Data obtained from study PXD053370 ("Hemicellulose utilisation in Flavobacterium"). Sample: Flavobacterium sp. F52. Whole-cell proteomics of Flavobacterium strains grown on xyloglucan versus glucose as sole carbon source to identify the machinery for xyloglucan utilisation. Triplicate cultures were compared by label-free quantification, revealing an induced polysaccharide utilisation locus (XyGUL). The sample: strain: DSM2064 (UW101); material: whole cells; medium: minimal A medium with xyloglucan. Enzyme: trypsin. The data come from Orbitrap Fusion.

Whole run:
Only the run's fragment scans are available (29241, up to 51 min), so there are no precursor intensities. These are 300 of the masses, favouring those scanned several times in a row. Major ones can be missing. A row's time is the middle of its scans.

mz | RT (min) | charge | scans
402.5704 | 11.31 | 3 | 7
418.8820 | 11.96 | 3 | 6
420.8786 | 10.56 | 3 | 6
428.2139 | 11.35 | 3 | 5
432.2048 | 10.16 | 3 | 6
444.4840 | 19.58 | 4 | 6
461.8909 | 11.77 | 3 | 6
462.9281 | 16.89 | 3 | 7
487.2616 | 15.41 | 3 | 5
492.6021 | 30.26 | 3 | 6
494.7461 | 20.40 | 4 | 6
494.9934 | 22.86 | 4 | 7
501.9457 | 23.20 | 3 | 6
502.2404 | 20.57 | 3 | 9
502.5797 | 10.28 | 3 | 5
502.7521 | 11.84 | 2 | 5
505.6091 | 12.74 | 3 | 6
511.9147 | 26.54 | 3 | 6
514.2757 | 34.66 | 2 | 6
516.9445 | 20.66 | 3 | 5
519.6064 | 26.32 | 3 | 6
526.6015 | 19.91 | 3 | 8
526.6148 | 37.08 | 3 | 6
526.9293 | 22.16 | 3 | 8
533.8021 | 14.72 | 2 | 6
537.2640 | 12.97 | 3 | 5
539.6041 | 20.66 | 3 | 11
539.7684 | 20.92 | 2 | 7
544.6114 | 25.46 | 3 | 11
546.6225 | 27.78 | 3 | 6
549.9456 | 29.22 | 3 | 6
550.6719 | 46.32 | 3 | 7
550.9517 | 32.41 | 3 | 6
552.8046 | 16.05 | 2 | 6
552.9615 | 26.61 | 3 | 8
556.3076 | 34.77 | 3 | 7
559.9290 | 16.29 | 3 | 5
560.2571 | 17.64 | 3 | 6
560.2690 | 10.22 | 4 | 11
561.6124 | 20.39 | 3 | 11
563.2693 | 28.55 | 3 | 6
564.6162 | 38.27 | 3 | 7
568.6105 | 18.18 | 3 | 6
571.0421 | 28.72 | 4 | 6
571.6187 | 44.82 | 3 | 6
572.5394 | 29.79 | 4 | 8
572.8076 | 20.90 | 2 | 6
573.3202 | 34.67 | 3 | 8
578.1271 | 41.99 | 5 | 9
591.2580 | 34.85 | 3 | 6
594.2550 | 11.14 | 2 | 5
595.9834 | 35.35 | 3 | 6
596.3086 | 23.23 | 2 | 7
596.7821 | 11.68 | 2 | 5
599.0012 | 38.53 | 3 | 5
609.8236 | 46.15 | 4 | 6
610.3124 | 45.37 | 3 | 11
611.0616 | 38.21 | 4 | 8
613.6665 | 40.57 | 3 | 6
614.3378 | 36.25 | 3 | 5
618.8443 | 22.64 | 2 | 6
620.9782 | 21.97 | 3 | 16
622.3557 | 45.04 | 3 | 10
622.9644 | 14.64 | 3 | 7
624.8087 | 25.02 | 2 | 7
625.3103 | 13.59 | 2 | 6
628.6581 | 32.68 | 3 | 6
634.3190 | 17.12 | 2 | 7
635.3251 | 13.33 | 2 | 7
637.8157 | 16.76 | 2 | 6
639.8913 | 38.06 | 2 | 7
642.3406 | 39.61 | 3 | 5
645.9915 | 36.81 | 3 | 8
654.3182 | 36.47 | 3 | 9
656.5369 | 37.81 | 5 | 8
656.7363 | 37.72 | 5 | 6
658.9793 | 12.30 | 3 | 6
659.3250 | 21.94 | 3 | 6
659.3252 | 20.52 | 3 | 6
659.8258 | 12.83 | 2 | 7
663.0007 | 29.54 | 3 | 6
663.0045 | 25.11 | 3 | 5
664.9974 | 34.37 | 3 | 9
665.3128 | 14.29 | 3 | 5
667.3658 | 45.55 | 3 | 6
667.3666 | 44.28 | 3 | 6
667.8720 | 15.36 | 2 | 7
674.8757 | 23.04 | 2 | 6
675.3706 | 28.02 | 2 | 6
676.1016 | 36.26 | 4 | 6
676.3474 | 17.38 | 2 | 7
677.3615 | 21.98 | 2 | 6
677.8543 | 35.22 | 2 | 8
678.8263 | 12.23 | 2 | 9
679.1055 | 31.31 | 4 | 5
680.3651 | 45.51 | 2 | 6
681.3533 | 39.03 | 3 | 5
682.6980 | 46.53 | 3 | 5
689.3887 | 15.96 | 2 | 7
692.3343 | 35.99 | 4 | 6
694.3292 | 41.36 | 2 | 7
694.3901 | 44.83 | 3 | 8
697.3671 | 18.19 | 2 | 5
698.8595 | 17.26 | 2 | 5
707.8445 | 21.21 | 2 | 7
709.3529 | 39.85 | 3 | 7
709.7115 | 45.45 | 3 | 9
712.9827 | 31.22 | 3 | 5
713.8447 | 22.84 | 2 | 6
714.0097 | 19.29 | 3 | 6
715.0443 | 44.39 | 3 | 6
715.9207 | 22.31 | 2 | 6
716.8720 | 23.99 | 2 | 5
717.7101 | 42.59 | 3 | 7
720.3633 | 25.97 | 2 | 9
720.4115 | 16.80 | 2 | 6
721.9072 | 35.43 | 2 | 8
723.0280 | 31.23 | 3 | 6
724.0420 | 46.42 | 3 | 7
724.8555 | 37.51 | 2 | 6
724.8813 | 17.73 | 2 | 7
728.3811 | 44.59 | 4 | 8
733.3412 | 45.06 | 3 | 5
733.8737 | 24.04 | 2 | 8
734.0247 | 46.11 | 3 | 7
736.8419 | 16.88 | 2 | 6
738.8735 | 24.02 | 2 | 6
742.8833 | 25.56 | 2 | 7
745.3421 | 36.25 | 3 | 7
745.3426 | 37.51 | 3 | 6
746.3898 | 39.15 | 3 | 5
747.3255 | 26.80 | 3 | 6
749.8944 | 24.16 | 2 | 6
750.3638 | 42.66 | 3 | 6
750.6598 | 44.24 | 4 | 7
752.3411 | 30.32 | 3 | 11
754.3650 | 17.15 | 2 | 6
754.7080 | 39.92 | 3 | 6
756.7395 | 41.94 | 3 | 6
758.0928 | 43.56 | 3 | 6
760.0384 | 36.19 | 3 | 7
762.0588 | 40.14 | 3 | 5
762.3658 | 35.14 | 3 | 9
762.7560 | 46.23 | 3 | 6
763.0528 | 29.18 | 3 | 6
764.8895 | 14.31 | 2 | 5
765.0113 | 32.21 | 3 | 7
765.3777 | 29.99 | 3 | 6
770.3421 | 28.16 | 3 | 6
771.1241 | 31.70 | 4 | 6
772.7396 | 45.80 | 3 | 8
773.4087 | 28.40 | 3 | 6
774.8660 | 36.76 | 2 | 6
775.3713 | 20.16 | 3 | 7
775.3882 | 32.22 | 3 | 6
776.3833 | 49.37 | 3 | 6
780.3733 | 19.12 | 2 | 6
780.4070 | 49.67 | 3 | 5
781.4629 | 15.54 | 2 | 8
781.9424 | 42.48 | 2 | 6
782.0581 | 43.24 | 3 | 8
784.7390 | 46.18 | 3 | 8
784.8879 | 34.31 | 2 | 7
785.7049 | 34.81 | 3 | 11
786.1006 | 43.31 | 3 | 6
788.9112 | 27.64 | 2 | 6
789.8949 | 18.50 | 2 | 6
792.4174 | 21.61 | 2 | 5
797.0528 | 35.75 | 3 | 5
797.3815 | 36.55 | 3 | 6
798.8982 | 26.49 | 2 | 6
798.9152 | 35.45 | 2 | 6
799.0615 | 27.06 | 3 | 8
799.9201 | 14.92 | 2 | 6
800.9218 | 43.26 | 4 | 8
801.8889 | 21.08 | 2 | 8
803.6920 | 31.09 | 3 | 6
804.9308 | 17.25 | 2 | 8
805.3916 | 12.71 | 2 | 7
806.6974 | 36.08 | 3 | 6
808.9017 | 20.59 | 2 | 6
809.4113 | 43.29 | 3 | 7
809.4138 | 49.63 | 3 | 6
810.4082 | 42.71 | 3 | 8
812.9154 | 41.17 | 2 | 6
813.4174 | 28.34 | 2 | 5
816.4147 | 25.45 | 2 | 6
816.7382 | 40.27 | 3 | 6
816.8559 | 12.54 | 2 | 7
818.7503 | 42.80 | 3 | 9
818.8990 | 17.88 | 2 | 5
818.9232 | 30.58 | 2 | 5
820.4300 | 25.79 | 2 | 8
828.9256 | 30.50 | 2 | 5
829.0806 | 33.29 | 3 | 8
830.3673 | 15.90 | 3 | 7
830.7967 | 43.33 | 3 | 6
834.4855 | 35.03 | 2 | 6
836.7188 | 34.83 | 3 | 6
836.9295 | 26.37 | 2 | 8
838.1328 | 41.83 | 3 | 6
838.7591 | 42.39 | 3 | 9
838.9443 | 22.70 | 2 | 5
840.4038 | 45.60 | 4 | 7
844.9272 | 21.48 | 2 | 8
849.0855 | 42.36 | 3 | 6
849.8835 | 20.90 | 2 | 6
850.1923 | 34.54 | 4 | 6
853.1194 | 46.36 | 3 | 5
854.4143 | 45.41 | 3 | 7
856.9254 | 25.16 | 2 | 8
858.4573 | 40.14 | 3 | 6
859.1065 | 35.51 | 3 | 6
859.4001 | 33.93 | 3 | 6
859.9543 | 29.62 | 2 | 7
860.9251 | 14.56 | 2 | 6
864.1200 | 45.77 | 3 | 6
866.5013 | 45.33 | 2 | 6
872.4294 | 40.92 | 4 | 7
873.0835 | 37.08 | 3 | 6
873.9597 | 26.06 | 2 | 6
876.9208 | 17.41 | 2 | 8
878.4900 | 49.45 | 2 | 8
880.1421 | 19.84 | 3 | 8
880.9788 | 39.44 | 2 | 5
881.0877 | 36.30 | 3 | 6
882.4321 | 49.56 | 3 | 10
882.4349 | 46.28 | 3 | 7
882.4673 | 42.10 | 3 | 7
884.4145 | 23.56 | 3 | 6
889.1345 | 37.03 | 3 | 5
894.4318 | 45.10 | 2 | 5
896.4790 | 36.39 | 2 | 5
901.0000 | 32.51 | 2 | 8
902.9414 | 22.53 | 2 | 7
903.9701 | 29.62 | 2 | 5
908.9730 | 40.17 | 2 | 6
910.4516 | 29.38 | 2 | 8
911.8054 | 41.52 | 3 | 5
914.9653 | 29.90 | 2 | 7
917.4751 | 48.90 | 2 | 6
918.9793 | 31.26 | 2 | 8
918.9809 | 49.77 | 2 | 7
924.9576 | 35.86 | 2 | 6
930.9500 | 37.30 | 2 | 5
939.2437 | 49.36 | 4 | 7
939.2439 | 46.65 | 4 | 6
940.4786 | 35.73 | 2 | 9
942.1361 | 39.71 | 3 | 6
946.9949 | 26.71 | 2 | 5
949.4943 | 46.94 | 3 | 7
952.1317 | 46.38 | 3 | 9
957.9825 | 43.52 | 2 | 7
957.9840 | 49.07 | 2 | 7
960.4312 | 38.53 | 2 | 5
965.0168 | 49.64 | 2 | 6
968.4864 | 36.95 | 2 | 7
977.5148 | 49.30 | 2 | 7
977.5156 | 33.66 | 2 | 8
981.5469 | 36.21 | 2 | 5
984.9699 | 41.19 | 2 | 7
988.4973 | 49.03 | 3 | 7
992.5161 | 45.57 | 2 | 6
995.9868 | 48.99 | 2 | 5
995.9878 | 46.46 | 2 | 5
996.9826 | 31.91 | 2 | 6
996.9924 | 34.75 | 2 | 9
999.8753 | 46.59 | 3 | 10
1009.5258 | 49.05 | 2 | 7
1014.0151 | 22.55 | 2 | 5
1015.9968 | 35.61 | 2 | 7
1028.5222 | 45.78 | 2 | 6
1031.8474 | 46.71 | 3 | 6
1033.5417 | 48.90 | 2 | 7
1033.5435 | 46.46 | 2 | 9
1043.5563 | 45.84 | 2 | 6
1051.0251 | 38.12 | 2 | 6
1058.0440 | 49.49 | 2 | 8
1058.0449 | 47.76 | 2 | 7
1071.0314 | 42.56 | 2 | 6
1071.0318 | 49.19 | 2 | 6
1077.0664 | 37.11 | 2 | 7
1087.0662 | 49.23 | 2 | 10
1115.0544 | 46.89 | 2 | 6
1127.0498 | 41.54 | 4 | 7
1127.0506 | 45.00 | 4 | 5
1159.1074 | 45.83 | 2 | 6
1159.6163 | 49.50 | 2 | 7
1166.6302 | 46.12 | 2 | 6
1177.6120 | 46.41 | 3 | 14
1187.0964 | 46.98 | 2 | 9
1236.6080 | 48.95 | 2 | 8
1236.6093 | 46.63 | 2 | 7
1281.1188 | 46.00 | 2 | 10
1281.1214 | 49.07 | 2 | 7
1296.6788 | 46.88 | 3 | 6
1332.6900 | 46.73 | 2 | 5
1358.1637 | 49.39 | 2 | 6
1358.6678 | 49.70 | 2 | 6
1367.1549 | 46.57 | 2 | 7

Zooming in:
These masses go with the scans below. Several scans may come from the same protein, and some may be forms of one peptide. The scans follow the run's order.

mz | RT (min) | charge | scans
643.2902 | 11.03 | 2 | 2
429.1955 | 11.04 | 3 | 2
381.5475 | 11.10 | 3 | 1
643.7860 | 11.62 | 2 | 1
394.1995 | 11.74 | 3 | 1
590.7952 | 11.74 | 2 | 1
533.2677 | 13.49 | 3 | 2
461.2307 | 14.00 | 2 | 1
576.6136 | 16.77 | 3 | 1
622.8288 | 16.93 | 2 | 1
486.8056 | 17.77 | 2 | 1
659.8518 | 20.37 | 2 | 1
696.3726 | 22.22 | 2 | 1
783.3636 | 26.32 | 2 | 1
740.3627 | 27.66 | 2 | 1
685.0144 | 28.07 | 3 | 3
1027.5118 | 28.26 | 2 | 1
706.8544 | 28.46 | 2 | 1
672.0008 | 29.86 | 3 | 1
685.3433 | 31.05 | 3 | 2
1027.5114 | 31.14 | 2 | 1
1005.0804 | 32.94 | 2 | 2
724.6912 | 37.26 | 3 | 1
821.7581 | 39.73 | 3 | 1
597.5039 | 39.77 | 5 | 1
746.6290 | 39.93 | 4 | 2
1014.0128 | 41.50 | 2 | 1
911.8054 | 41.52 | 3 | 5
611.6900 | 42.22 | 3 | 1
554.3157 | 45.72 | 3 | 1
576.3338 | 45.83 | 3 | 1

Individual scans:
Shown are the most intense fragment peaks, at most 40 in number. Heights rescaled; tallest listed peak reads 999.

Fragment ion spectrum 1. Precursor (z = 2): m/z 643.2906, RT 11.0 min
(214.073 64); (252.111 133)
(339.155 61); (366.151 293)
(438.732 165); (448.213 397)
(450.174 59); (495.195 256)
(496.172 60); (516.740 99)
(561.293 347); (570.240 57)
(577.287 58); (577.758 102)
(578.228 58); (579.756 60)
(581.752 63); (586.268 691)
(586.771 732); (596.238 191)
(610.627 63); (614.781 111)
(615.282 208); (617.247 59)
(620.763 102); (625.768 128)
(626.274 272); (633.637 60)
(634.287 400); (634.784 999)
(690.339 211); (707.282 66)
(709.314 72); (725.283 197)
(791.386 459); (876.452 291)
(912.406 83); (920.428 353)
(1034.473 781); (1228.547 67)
Matches:
1. GGHNETEIGTDR (0.99)
Peak assignments: 252.111 is b3, 366.151 is b4, 448.213 is y4, 495.195 is b5, 561.293 is y5, 577.758 is y10-NH3^2, 578.228 is b6-H2O, 586.268 is y10^2, 586.771 is y10^2 13C, 596.238 is b6, 614.781 is y11^2, 634.287 is parent-H2O^2, 634.784 is parent-NH3^2, 690.339 is y6, 725.283 is b7, 791.386 is y7, 920.428 is y8, 1034.473 is y9, 1228.547 is y11

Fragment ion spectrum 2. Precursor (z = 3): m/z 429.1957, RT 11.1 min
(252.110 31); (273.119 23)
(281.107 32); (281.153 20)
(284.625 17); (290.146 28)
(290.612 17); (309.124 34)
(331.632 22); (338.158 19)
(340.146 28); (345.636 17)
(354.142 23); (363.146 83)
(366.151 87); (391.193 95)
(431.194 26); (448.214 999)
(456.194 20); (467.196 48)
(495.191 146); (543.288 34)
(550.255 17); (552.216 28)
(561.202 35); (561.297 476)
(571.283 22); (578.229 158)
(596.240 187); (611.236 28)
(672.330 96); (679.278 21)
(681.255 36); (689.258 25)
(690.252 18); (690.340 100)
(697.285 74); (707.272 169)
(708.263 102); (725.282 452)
Same neutral mass as scan 1, at another charge and at about the same time. The peaks in common include scan 1's b3, b4, b5, b6, b7, y4, y5 and y6.
Matches:
1. GGHNETEIGTDR (0.99)
Peak assignments: 252.110 is b3, 273.119 is y2-NH3, 281.153 is y5^2, 290.146 is y2, 338.158 is a4, 354.142 is b7-H2O^2, 363.146 is b7^2, 366.151 is b4, 391.193 is y3, 448.214 is y4, 467.196 is a5, 495.191 is b5, 543.288 is y5-H2O, 561.297 is y5, 578.229 is b6-H2O, 596.240 is b6, 672.330 is y6-H2O, 690.340 is y6, 697.285 is a7, 707.272 is b7-H2O, 708.263 is b7-NH3, 725.282 is b7

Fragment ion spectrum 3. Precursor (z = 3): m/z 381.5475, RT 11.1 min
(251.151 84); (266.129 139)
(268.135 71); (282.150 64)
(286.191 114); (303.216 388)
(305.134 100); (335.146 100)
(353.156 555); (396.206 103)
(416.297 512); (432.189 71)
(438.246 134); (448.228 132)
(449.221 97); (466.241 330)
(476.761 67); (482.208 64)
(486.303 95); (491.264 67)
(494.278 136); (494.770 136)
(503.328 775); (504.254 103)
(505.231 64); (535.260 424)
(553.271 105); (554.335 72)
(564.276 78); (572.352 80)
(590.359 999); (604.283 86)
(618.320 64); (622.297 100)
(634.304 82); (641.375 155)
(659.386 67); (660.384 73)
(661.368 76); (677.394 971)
Matches:
1. HQSLSSSLKR (0.99)
Peak assignments: 268.135 is b5-H2O^2, 303.216 is y2, 335.146 is b3-H2O, 353.156 is b3, 416.297 is y3, 438.246 is a4, 448.228 is b4-H2O, 466.241 is b4, 486.303 is y4-NH3, 494.278 is y9-H2O^2, 494.770 is y9-NH3^2, 503.328 is y4, 535.260 is b5-H2O, 553.271 is b5, 572.352 is y5-H2O, 590.359 is y5, 622.297 is b6-H2O, 659.386 is y6-H2O, 677.394 is y6

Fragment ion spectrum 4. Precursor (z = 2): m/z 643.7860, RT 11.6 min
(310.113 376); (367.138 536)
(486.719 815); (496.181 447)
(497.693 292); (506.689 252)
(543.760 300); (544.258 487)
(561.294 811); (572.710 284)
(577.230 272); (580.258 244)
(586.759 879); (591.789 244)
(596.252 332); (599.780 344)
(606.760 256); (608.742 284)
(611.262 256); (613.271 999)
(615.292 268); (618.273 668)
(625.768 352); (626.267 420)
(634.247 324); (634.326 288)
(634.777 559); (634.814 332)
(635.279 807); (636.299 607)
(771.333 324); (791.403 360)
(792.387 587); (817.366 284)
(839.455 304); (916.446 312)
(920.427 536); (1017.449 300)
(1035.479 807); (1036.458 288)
Compared with scan 1, this peptide measures about 0.99 Da heavier. Shared peaks include scan 1's y5, y7 and y8. Shifted by that mass, divided by the ion's charge: scan 1's b4 to 367.138, b5 to 496.181, y9 to 1035.479, y10^2 to 586.759.
Matches:
1. GGHN[Deamidated]ETEIGTDR (0.70)
2. something unlisted (0.30)
Peak assignments: 310.113 is int(GHN[Deamidated]), 367.138 is b4, 496.181 is b5, 561.294 is y5, 586.759 is y10^2, 606.760 is y11-NH3^2, 634.777 is parent-H2O^2, 635.279 is parent-NH3^2, 791.403 is y7, 920.427 is y8, 1017.449 is y9-H2O, 1035.479 is y9

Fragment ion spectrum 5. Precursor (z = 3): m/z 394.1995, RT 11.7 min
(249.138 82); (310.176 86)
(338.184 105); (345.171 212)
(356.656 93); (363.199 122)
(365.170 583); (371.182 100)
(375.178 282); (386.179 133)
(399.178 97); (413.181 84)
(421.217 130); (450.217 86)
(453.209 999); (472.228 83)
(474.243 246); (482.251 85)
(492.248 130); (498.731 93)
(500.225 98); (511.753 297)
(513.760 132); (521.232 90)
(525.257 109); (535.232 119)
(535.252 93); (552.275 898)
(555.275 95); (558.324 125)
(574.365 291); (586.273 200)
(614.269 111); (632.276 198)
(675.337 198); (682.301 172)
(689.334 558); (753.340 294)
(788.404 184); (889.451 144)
Matches:
1. ALDKADEQYK (0.90)
Peak assignments: 310.176 is y2, 498.731 is y8^2, 555.275 is y9^2, 682.301 is y5, 753.340 is y6

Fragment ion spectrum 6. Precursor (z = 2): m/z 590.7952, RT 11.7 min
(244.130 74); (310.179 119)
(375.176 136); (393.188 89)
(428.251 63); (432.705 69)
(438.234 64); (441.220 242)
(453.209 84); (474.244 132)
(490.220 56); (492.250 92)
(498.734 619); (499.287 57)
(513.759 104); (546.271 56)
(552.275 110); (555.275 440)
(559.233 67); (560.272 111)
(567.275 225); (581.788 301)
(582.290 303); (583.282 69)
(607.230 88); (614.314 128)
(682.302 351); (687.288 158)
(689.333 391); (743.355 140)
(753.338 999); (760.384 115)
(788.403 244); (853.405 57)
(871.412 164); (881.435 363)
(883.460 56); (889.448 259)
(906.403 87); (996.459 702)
The same neutral mass as scan 5, at another charge and at about the same time. Shared peaks include that scan's y2, y5, y6, y8^2 and y9^2.
Matches:
1. ALDKADEQYK (0.99)
Peak assignments: 244.130 is int(DK), 310.179 is y2, 428.251 is b4, 432.705 is y7-NH3^2, 438.234 is y3, 441.220 is y7^2, 490.220 is y8-NH3^2, 498.734 is y8^2, 499.287 is b5, 546.271 is y9-H2O^2, 555.275 is y9^2, 567.275 is y4, 581.788 is parent-H2O^2, 582.290 is parent-H2O^2 13C, 614.314 is b6, 682.302 is y5, 743.355 is b7, 753.338 is y6, 853.405 is b8-H2O, 871.412 is b8, 881.435 is y7, 996.459 is y8

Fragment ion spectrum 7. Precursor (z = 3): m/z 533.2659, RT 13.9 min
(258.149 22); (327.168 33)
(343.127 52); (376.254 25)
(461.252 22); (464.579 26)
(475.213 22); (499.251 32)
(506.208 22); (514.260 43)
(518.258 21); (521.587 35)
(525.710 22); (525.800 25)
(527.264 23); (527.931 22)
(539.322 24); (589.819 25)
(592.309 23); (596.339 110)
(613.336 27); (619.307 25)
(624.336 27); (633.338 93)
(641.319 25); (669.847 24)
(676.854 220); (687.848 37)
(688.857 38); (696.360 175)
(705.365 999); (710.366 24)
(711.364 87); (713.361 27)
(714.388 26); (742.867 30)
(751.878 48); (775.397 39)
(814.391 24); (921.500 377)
Matches:
1. GMGSSEKPLDGYTKK (0.99)
Peak assignments: 376.254 is y3, 461.252 is y8^2, 514.260 is y14^3, 527.264 is parent-H2O^3, 539.322 is y4, 589.819 is y10^2, 596.339 is y5, 624.336 is y11-H2O^2, 633.338 is y11^2, 676.854 is y12^2, 696.360 is y13-H2O^2, 705.365 is y13^2, 711.364 is y6, 921.500 is y8

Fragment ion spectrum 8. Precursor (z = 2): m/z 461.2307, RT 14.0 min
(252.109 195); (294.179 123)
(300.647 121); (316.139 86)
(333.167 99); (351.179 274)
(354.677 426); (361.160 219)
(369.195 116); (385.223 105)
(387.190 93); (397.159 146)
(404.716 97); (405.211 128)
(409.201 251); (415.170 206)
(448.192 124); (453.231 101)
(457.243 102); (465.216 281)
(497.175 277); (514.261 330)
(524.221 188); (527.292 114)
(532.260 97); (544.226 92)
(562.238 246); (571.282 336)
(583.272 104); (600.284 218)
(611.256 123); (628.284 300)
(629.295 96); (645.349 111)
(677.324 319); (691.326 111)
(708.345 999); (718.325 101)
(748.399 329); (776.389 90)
Matches:
1. NVHNYFK (0.98)
Source protein: 2-succinylbenzoate--CoA ligase (menE, A0AAC9GJ46, Flavobacterium anhuiense)
Peak assignments: 252.109 is int(HN), 294.179 is y2, 333.167 is b3-H2O, 351.179 is b3, 354.677 is y5^2, 415.170 is int(HNY), 448.192 is b4-NH3, 457.243 is y3, 465.216 is b4, 562.238 is int(HNYF), 571.282 is y4, 600.284 is a5, 611.256 is b5-NH3, 628.284 is b5, 691.326 is y5-NH3, 708.345 is y5

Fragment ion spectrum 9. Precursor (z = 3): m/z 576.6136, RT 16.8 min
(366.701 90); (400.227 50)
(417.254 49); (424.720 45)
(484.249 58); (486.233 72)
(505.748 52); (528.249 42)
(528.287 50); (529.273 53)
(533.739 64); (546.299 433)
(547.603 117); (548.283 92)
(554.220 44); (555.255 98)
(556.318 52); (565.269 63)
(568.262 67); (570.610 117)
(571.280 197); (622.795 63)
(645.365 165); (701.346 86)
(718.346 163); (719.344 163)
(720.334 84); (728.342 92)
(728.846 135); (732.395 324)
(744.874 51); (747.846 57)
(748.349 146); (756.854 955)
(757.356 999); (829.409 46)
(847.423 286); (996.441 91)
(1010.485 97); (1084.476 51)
Matches:
1. SKGPNSFYDSVENRK (0.99)
Peak assignments: 366.701 is y6^2, 400.227 is y3-NH3, 417.254 is y3, 484.249 is b5, 505.748 is y8^2, 528.287 is y4-H2O, 529.273 is y4-NH3, 546.299 is y4, 547.603 is y14^3, 570.610 is parent-H2O^3, 571.280 is b6, 622.795 is y10^2, 645.365 is y5, 718.346 is b7, 719.344 is y12-H2O^2, 728.342 is y12^2, 728.846 is y12^2 13C, 732.395 is y6, 747.846 is y13-H2O^2, 756.854 is y13^2, 757.356 is y13^2 13C, 829.409 is y7-H2O, 847.423 is y7, 996.441 is b9, 1010.485 is y8

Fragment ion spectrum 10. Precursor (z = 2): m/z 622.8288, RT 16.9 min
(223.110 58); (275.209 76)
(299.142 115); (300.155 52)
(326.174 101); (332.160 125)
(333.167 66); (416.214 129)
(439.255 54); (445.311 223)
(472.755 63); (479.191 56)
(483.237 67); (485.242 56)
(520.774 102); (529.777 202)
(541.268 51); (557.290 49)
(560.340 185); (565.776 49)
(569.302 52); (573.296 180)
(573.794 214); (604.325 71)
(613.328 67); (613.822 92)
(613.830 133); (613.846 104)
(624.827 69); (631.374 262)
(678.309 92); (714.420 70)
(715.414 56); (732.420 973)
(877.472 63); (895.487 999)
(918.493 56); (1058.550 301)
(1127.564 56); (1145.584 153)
Matches:
1. VSYYTADGLKK (0.99)
Peak assignments: 275.209 is y2, 332.160 is b3-H2O, 445.311 is y4, 520.774 is y9-H2O^2, 529.777 is y9^2, 541.268 is b10-NH3^2, 560.340 is y5, 573.296 is y10^2, 573.794 is y10^2 13C, 613.822 is parent-H2O^2, 631.374 is y6, 714.420 is y7-H2O, 732.420 is y7, 877.472 is y8-H2O, 895.487 is y8, 1058.550 is y9, 1127.564 is y10-H2O, 1145.584 is y10

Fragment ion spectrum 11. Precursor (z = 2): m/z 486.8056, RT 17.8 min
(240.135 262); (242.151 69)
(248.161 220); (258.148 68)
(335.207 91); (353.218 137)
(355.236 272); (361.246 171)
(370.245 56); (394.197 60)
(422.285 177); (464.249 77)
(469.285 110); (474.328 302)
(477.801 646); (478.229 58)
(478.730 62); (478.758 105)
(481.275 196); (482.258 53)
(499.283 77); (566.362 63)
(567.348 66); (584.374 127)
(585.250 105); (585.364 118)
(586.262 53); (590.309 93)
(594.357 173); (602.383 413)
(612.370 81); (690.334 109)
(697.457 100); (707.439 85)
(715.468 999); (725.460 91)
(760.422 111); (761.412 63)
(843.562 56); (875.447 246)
Matches:
1. EKLQLITK (0.99)
Source protein: Oxidoreductase YdhF (ydhF, A0AAC9GI53, Flavobacterium anhuiense)
Peak assignments: 240.135 is b2-H2O, 242.151 is int(LQ), 248.161 is y2, 258.148 is b2, 353.218 is b3-H2O, 355.236 is int(LQL), 361.246 is y3, 370.245 is int(KLQ), 422.285 is y7^2, 474.328 is y4, 477.801 is parent-H2O^2, 481.275 is b4-H2O, 482.258 is b4-NH3, 499.283 is b4, 584.374 is y5-H2O, 585.364 is y5-NH3, 594.357 is b5-H2O, 602.383 is y5, 612.370 is b5, 697.457 is y6-H2O, 707.439 is b6-H2O, 715.468 is y6, 725.460 is b6, 843.562 is y7

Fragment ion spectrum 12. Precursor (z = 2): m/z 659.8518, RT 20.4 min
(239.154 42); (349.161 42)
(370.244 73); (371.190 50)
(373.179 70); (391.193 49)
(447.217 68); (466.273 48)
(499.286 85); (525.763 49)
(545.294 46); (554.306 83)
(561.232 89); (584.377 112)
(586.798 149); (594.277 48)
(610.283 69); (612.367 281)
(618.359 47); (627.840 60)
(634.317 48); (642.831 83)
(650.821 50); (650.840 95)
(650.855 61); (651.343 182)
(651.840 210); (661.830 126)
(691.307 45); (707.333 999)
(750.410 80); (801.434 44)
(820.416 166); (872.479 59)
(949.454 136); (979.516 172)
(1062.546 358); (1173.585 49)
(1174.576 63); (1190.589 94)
Matches:
1. KQLELPYGQDK (0.99)
Peak assignments: 239.154 is b2-H2O, 370.244 is b3, 371.190 is int(QLE), 447.217 is y4, 499.286 is b4, 561.232 is int(PYGQD), 584.377 is a5, 586.798 is b10^2, 610.283 is y5, 612.367 is b5, 650.855 is parent-H2O^2, 651.343 is parent-NH3^2, 651.840 is parent-NH3^2 13C, 707.333 is y6, 820.416 is y7, 872.479 is b7, 949.454 is y8, 1062.546 is y9, 1173.585 is y10-NH3, 1190.589 is y10

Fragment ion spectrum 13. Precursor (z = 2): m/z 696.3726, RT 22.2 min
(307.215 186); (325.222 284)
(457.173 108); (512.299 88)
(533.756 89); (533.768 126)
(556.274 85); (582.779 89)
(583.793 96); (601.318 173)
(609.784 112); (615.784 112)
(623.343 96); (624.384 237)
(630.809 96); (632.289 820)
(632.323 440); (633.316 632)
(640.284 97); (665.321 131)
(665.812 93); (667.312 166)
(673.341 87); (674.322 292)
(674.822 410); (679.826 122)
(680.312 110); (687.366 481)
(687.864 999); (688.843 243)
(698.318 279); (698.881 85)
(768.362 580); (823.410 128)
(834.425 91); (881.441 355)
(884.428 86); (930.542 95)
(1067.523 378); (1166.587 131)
Matches:
1. KPVWITNQYSR (0.99)
Source protein: Riboflavin biosynthesis protein RibD (SAMN02927916_3082, A0ABY0LW57, Flavobacterium anhuiense)
Peak assignments: 307.215 is b3-H2O, 325.222 is b3, 583.793 is y9^2, 624.384 is b5, 632.323 is y10^2, 667.312 is y5, 687.366 is parent-H2O^2, 687.864 is parent-NH3^2, 768.362 is y6, 881.441 is y7, 1067.523 is y8, 1166.587 is y9

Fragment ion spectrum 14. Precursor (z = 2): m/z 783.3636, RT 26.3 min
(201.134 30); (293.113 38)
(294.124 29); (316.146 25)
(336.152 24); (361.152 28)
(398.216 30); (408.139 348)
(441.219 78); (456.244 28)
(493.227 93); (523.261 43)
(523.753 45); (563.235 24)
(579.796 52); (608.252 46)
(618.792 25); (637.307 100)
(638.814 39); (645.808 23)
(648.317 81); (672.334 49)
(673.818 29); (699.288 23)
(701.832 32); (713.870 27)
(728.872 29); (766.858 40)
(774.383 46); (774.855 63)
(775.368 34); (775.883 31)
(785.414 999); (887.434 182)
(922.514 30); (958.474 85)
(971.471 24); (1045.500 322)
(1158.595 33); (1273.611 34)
Matches:
1. YEDISAGEFLHER (0.99)
Peak assignments: 293.113 is b2, 398.216 is int(FLH), 408.139 is b3, 441.219 is y3, 523.261 is y9^2, 579.796 is y10^2, 608.252 is b5, 637.307 is y11^2, 701.832 is y12^2, 774.855 is parent-NH3^2, 887.434 is y7, 958.474 is y8, 1045.500 is y9, 1158.595 is y10, 1273.611 is y11

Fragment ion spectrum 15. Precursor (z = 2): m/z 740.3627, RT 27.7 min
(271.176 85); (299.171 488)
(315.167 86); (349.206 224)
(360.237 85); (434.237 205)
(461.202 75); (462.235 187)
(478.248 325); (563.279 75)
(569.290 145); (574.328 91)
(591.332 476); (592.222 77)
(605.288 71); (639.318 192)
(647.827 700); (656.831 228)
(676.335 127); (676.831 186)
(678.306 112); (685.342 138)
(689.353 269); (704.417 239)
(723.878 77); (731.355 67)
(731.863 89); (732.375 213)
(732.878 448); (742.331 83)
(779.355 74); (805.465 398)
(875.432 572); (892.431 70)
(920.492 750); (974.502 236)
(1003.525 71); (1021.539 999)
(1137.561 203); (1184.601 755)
Matches:
1. GEGVYVWDVDGKR (0.99)
Source protein: a variant or close relative of ornithine aminotransferase (SAMN02927916_2659, A0ABY0LT65, Flavobacterium anhuiense)
Peak assignments: 360.237 is y3, 569.290 is y9^2, 574.328 is y5, 605.288 is b6, 689.353 is y6, 731.355 is parent-H2O^2, 731.863 is parent-H2O^2 13C, 875.432 is y7, 974.502 is y8, 1137.561 is y9

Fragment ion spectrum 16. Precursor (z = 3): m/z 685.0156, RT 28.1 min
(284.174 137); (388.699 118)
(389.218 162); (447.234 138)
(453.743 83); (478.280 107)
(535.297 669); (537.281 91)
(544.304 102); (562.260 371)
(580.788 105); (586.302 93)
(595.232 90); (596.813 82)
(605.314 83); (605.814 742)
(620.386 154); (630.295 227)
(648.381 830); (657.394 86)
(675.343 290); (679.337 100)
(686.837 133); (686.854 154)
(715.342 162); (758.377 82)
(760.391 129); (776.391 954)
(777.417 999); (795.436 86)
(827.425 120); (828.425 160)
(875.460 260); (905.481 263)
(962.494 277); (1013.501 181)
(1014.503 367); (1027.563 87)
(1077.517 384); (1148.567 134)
Matches:
1. HLLNGIEQADSVTIDYHK (0.99)
Peak assignments: 284.174 is y2, 388.699 is y6^2, 389.218 is b7^2, 447.234 is y3, 478.280 is b4, 535.297 is b5, 562.260 is y4, 580.788 is b11-H2O^2, 620.386 is a6, 630.295 is y11-NH3^2, 648.381 is b6, 675.343 is y5, 679.337 is parent-NH3^3, 758.377 is y6-H2O, 760.391 is b7-NH3, 776.391 is y6, 777.417 is b7, 875.460 is y7, 905.481 is b8, 962.494 is y8, 1077.517 is y9

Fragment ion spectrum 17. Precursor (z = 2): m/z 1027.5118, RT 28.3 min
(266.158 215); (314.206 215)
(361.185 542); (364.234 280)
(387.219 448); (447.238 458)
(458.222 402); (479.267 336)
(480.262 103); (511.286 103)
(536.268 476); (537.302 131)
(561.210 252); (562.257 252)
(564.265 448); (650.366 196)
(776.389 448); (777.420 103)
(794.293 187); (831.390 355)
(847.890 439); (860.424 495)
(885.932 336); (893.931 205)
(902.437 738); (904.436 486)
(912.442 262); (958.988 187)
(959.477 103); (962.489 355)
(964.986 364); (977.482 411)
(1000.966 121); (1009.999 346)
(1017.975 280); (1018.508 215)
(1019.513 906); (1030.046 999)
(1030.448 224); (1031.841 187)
Compared with scan 16, this peptide measures about 0.98 Da heavier. Shared peaks include that scan's y3, y4, y6 and y8. Moved by the same mass: that scan's b4 to 479.267.
Matches:
1. HLLN[Deamidated]GIEQADSVTIDYHK (0.85)
2. something unlisted (0.15)
Peak assignments: 314.206 is int(VTI), 364.234 is b3, 447.238 is y3, 479.267 is b4, 562.257 is y4, 776.389 is y6, 885.932 is b16^2, 893.931 is y16-NH3^2, 902.437 is y16^2, 958.988 is y17^2, 959.477 is b9-H2O, 962.489 is y8, 1018.508 is parent-H2O^2

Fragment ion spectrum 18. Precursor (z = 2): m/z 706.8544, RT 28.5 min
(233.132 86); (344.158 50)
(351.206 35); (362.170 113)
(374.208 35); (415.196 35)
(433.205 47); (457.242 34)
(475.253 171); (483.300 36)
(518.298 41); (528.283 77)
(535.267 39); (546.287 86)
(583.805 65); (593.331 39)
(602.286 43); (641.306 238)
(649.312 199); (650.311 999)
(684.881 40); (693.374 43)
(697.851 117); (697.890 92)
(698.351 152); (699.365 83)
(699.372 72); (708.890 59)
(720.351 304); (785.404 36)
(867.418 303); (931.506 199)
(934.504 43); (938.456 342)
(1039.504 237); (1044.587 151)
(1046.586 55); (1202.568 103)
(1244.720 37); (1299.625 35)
Matches:
1. LPYTAFANSDSVK (0.99)
Peak assignments: 344.158 is int(PYT-H2O), 362.170 is int(PYT), 374.208 is b3, 433.205 is int(PYTA), 457.242 is b4-H2O, 475.253 is b4, 518.298 is a5, 528.283 is b5-H2O, 535.267 is y5, 546.287 is b5, 641.306 is y12-H2O^2, 649.312 is y6, 650.311 is y12^2, 697.851 is parent-H2O^2, 698.351 is parent-NH3^2, 720.351 is y7, 867.418 is y8, 938.456 is y9, 1039.504 is y10, 1202.568 is y11, 1299.625 is y12

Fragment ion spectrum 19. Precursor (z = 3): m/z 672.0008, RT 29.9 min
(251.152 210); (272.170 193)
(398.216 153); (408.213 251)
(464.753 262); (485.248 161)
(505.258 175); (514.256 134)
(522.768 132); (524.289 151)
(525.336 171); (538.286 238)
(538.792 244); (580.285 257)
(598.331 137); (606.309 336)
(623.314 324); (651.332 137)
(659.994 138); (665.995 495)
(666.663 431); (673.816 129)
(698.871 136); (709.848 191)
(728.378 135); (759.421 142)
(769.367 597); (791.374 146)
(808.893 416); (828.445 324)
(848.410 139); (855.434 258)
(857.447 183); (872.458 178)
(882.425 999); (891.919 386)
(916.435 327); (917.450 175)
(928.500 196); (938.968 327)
Matches:
1. HLFSLAGEDKFYTAGTEK (0.99)
Peak assignments: 251.152 is b2, 398.216 is b3, 485.248 is b4, 505.258 is y5, 514.256 is y9-NH3^2, 522.768 is y9^2, 580.285 is y10^2, 598.331 is b5, 606.309 is y6, 623.314 is b11^2, 665.995 is parent-H2O^3, 769.367 is y7, 808.893 is y15^2, 855.434 is b8, 882.425 is y16^2, 916.435 is y8, 938.968 is y17^2

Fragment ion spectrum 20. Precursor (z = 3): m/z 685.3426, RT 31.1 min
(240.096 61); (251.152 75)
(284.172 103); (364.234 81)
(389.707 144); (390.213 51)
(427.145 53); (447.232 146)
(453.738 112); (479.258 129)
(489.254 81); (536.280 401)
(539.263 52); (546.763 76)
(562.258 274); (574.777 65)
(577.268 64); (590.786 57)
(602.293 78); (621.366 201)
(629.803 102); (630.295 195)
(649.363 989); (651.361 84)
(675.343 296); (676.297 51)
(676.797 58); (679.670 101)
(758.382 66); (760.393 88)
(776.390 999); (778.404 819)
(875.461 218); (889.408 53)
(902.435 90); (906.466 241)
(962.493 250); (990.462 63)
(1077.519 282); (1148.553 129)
The same neutral mass as scan 17, in a different charge state, but 3 min later. The peaks in common include that scan's b3, b4, y3, y4, y6, y8 and y16^2.
Matches:
1. HLLN[Deamidated]GIEQADSVTIDYHK (0.99)
Peak assignments: 251.152 is b2, 284.172 is y2, 364.234 is b3, 389.707 is b7^2, 447.232 is y3, 453.738 is b8^2, 479.258 is b4, 489.254 is b9^2, 536.280 is b5, 539.263 is y9^2, 546.763 is b10^2, 562.258 is y4, 574.777 is y10^2, 621.366 is a6, 629.803 is y11-H2O^2, 630.295 is y11-NH3^2, 649.363 is b6, 675.343 is y5, 679.670 is parent-NH3^3, 758.382 is y6-H2O, 760.393 is b7-H2O, 776.390 is y6, 778.404 is b7, 875.461 is y7, 902.435 is y16^2, 906.466 is b8, 962.493 is y8, 1077.519 is y9, 1148.553 is y10

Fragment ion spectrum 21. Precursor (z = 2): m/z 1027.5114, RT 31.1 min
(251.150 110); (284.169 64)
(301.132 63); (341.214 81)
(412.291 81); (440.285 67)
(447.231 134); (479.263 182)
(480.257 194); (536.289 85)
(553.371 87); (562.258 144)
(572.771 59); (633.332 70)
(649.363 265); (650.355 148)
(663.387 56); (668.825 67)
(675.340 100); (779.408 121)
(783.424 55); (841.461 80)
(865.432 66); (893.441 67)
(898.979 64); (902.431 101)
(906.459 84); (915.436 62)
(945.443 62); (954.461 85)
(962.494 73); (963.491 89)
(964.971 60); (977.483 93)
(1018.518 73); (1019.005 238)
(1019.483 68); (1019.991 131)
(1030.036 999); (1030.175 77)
The same precursor as scan 17, but 3 min later. Recurring here: scan 17's b4, y3, y4, y8 and y16^2.
Matches:
1. HLLN[Deamidated]GIEQADSVTIDYHK (0.98)
Peak assignments: 251.150 is b2, 284.169 is y2, 447.231 is y3, 479.263 is b4, 480.257 is b9-H2O^2, 536.289 is b5, 562.258 is y4, 649.363 is b6, 675.340 is y5, 893.441 is y16-H2O^2, 902.431 is y16^2, 906.459 is b8, 945.443 is b17-H2O^2, 954.461 is b17^2, 962.494 is y8, 963.491 is y8 13C, 977.483 is b9, 1018.518 is parent-H2O^2, 1019.005 is parent-NH3^2

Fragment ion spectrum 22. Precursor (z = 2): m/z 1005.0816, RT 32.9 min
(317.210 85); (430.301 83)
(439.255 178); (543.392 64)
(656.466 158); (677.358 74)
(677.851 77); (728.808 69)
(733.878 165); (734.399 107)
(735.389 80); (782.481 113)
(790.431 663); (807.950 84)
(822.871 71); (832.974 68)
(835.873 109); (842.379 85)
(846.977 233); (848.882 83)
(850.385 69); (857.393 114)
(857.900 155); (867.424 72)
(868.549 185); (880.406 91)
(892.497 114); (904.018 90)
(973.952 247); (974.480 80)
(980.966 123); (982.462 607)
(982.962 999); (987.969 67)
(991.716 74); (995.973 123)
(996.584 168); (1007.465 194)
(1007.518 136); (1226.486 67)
Matches:
1. LLAVHHENVQPDILILGK (0.90)
Source protein: a variant or close relative of ornithine aminotransferase (SAMN02927916_2659, A0ABY0LT65, Flavobacterium anhuiense)
Peak assignments: 430.301 is y4, 439.255 is int(PDIL), 543.392 is y5, 656.466 is y6, 677.358 is b12^2, 733.878 is b13^2, 790.431 is b14^2, 846.977 is b15^2, 868.549 is y8, 996.584 is parent-NH3^2

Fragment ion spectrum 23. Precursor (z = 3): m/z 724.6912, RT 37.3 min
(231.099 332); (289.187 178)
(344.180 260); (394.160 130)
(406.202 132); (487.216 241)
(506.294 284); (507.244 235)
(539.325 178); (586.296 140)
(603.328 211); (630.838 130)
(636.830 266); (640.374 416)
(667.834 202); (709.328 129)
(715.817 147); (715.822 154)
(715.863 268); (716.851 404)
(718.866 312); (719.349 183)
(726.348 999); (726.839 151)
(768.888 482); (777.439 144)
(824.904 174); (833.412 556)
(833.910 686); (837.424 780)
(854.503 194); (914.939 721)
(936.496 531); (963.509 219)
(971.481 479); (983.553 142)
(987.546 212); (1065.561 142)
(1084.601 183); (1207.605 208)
Matches:
1. TEIYETYGMTETITHIAAK (0.99)
Source protein: 2-succinylbenzoate--CoA ligase (menE, A0AAC9GJ46, Flavobacterium anhuiense)
Peak assignments: 231.099 is b2, 289.187 is y3, 344.180 is b3, 394.160 is int(YET), 507.244 is b4, 539.325 is y5, 636.830 is y12^2, 640.374 is y6, 768.888 is y14^2, 824.904 is y15-NH3^2, 833.412 is y15^2, 833.910 is y15^2 13C, 854.503 is y8, 914.939 is y16^2, 971.481 is y17^2, 983.553 is y9, 1084.601 is y10

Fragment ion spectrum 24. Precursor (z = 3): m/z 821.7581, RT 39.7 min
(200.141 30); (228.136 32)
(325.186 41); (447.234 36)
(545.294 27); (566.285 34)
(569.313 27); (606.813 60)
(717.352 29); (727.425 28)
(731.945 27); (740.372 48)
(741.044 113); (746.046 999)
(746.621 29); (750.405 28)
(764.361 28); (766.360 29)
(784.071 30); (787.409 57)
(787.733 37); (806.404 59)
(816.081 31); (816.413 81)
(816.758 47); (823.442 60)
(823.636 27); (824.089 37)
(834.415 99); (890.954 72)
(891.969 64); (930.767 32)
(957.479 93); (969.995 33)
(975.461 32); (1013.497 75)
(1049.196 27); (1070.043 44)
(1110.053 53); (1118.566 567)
Matches:
1. NIPLNMLGGVGVHHYSVIDWNK (0.90)
Peak assignments: 200.141 is a2, 228.136 is b2, 325.186 is b3, 447.234 is y3, 569.313 is int(PLNML), 746.046 is y20^3, 816.081 is parent-NH3^3, 816.413 is parent-NH3^3 13C, 834.415 is y15^2, 890.954 is y16^2, 1013.497 is y18^2, 1070.043 is y19^2, 1110.053 is y20-NH3^2, 1118.566 is y20^2

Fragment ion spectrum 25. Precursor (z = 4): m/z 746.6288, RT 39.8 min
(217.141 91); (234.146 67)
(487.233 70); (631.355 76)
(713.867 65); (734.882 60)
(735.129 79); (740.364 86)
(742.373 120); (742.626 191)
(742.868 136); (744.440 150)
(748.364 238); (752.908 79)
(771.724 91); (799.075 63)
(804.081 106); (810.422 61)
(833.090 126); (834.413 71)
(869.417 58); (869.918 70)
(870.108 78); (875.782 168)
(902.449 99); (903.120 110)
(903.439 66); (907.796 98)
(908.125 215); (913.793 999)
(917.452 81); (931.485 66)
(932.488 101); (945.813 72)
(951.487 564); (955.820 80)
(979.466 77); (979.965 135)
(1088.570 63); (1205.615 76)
Matches:
1. MLNQSPHNSIEIDEFDKQILFHLSK (0.99)
Peak assignments: 217.141 is a2, 234.146 is y2, 487.233 is b4, 631.355 is y5, 713.867 is y24^4, 742.373 is parent-NH3^4, 742.626 is parent-NH3^4 13C, 744.440 is y6, 752.908 is y12^2, 771.724 is y19^3, 804.081 is y20^3, 810.422 is y13^2, 833.090 is y21^3, 875.782 is y22^3, 913.793 is y23^3, 917.452 is b23^3, 931.485 is y15^2, 951.487 is y24^3, 1088.570 is y18^2, 1205.615 is y20^2

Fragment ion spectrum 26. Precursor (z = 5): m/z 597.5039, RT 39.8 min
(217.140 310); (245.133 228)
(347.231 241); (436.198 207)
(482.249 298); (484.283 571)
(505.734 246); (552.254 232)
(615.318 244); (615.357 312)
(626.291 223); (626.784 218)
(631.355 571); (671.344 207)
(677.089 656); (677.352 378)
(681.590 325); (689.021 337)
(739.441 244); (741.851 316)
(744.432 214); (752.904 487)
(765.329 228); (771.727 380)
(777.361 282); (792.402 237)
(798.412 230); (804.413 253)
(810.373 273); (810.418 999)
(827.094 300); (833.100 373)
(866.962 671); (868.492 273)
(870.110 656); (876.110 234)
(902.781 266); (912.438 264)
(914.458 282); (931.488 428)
Same neutral mass as scan 25, in a different charge state and at about the same time. Recurring here: that scan's y5, y6, y12^2, y13^2, y15^2, y19^3 and y21^3.
Matches:
1. MLNQSPHNSIEIDEFDKQILFHLSK (0.90)
Peak assignments: 217.140 is a2, 245.133 is b2, 347.231 is y3, 484.283 is y4, 626.291 is b11^2, 631.355 is y5, 744.432 is y6, 752.904 is y12^2, 771.727 is y19^3, 810.418 is y13^2, 833.100 is y21^3, 866.962 is y14^2, 931.488 is y15^2

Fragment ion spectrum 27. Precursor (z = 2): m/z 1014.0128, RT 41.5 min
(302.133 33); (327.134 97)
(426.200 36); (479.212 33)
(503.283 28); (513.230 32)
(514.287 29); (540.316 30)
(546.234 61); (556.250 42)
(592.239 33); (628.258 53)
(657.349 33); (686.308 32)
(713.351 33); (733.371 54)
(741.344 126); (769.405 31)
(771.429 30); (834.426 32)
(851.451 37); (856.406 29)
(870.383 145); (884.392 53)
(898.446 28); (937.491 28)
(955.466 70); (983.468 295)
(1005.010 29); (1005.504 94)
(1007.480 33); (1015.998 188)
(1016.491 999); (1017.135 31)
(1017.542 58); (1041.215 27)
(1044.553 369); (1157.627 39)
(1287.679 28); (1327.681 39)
Matches:
1. YYVSDLEIPLTTEGLADK (0.99)
Peak assignments: 302.133 is int(VSD), 327.134 is b2, 426.200 is b3, 503.283 is y5, 513.230 is b4, 628.258 is b5, 713.351 is a6, 733.371 is y7, 741.344 is b6, 834.426 is y8, 870.383 is b7, 983.468 is b8, 1005.010 is parent-H2O^2, 1005.504 is parent-NH3^2, 1044.553 is y10, 1157.627 is y11

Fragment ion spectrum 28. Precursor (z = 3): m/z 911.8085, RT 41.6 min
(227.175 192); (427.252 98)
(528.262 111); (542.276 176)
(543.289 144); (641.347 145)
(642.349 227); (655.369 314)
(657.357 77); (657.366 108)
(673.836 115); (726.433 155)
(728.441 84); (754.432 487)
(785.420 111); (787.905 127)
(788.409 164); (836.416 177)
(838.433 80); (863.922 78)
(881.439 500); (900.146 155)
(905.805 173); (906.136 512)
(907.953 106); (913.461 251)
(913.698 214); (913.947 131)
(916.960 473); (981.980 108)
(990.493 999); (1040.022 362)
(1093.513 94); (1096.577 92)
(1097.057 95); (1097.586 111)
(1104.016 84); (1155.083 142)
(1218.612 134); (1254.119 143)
Matches: unidentified

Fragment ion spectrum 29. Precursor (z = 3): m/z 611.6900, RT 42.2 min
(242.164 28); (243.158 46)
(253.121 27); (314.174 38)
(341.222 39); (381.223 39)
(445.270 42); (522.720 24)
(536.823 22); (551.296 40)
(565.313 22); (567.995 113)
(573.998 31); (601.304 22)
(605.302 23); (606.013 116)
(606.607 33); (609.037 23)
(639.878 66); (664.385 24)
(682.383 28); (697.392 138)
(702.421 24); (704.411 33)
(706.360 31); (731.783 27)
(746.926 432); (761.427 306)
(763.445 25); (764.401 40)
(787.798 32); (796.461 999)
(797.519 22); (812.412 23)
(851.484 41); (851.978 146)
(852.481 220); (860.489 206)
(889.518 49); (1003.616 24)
Matches:
1. LQVVDYLLKPITFQR (0.99)
Source protein: LytTR family two component transcriptional regulator (NU08_0052, A0A444W409, Flavobacterium anhuiense)
Peak assignments: 341.222 is b3, 381.223 is y6^2, 445.270 is y7^2, 536.823 is b9^2, 551.296 is y4, 573.998 is y14^3, 606.013 is parent-NH3^3, 639.878 is y10^2, 664.385 is y5, 697.392 is y11^2, 746.926 is y12^2, 761.427 is y6, 796.461 is y13^2, 851.484 is y14-H2O^2, 851.978 is y14-NH3^2, 852.481 is y14-NH3^2 13C, 860.489 is y14^2, 889.518 is y7

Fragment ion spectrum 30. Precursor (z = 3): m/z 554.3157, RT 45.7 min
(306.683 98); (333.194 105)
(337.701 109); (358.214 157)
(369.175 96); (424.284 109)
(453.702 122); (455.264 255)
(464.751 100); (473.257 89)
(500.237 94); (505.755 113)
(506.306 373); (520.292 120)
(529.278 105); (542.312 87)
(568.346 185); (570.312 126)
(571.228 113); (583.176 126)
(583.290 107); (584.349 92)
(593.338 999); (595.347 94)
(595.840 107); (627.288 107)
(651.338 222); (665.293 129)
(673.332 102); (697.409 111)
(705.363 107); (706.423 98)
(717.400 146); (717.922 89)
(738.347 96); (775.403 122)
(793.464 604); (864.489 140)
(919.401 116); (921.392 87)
Matches:
1. [Delta:H(2)C(2)]-ALPFIQTASISFIAR (0.85)
2. something unlisted (0.15)
Peak assignments: 358.214 is int(LPF), 455.264 is b4, 506.306 is y4, 568.346 is b5, 593.338 is y5, 706.423 is y6, 864.489 is y8

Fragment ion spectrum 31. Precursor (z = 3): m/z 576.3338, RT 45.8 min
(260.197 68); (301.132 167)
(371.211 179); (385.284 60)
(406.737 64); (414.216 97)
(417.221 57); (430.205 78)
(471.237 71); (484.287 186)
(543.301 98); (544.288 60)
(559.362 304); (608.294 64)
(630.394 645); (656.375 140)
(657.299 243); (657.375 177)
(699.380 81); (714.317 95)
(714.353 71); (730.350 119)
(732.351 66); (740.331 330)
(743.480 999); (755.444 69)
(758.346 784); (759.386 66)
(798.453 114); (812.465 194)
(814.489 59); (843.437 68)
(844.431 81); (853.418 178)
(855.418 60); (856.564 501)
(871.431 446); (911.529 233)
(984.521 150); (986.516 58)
Matches:
1. YHLGADTLLLAWILK (0.99)
Source protein: Oxidoreductase YdhF (ydhF, A0AAC9GI53, Flavobacterium anhuiense)
Peak assignments: 260.197 is y2, 301.132 is b2, 371.211 is int(LAW), 414.216 is b3, 471.237 is b4, 559.362 is y4, 630.394 is y5, 657.299 is b6, 730.350 is a7, 740.331 is b7-H2O, 743.480 is y6, 758.346 is b7, 843.437 is a8, 853.418 is b8-H2O, 856.564 is y7, 871.431 is b8, 984.521 is b9

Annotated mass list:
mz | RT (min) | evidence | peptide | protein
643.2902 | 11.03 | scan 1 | GGHNETEIGTDR | -
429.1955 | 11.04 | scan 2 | GGHNETEIGTDR | -
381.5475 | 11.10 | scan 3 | HQSLSSSLKR | -
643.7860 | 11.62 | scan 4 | GGHN[Deamidated]ETEIGTDR (uncertain) | -
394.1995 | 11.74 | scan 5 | ALDKADEQYK | -
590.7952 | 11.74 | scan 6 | ALDKADEQYK | -
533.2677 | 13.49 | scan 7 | GMGSSEKPLDGYTKK | -
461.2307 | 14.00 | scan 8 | NVHNYFK | menE
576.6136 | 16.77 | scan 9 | SKGPNSFYDSVENRK | -
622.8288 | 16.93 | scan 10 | VSYYTADGLKK | -
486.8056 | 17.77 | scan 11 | EKLQLITK | ydhF
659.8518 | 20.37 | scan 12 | KQLELPYGQDK | -
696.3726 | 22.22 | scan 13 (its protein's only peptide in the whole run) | KPVWITNQYSR | Riboflavin biosynthesis protein RibD (A0ABY0LW57) (rests on one peptide)
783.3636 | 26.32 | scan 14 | YEDISAGEFLHER | -
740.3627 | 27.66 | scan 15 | GEGVYVWDVDGKR | a variant or close relative of ornithine aminotransferase (A0ABY0LT65)
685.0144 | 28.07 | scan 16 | HLLNGIEQADSVTIDYHK | -
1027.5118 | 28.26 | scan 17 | HLLN[Deamidated]GIEQADSVTIDYHK | -
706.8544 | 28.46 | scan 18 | LPYTAFANSDSVK | -
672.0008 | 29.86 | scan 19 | HLFSLAGEDKFYTAGTEK | -
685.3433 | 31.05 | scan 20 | HLLN[Deamidated]GIEQADSVTIDYHK | -
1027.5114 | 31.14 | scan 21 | HLLN[Deamidated]GIEQADSVTIDYHK | -
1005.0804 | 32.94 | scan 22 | LLAVHHENVQPDILILGK | a variant or close relative of ornithine aminotransferase (A0ABY0LT65)
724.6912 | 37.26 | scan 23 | TEIYETYGMTETITHIAAK | menE
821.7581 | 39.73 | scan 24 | NIPLNMLGGVGVHHYSVIDWNK | -
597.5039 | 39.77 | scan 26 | MLNQSPHNSIEIDEFDKQILFHLSK | -
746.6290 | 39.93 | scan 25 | MLNQSPHNSIEIDEFDKQILFHLSK | -
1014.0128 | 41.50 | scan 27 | YYVSDLEIPLTTEGLADK | -
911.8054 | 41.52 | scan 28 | unknown | -
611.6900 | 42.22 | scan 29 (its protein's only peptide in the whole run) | LQVVDYLLKPITFQR | LytTR family two component transcriptional regulator (A0A444W409) (rests on one peptide)
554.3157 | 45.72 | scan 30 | [Delta:H(2)C(2)]-ALPFIQTASISFIAR | -
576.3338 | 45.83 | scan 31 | YHLGADTLLLAWILK | ydhF

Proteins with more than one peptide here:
- Scans 8 and 23: 2 peptides of 2-succinylbenzoate--CoA ligase (menE, A0AAC9GJ46, Flavobacterium anhuiense). These scans cover residues 8-14 and 182-200 of its 347 residues.
- Scans 11 and 31: 2 peptides of Oxidoreductase YdhF (ydhF, A0AAC9GI53, Flavobacterium anhuiense). These scans cover residues 70-77 and 231-245 of its 291 residues.
- Scans 15 and 22: 2 peptides of ornithine aminotransferase (SAMN02927916_2659, A0ABY0LT65, Flavobacterium anhuiense) or of its close relatives.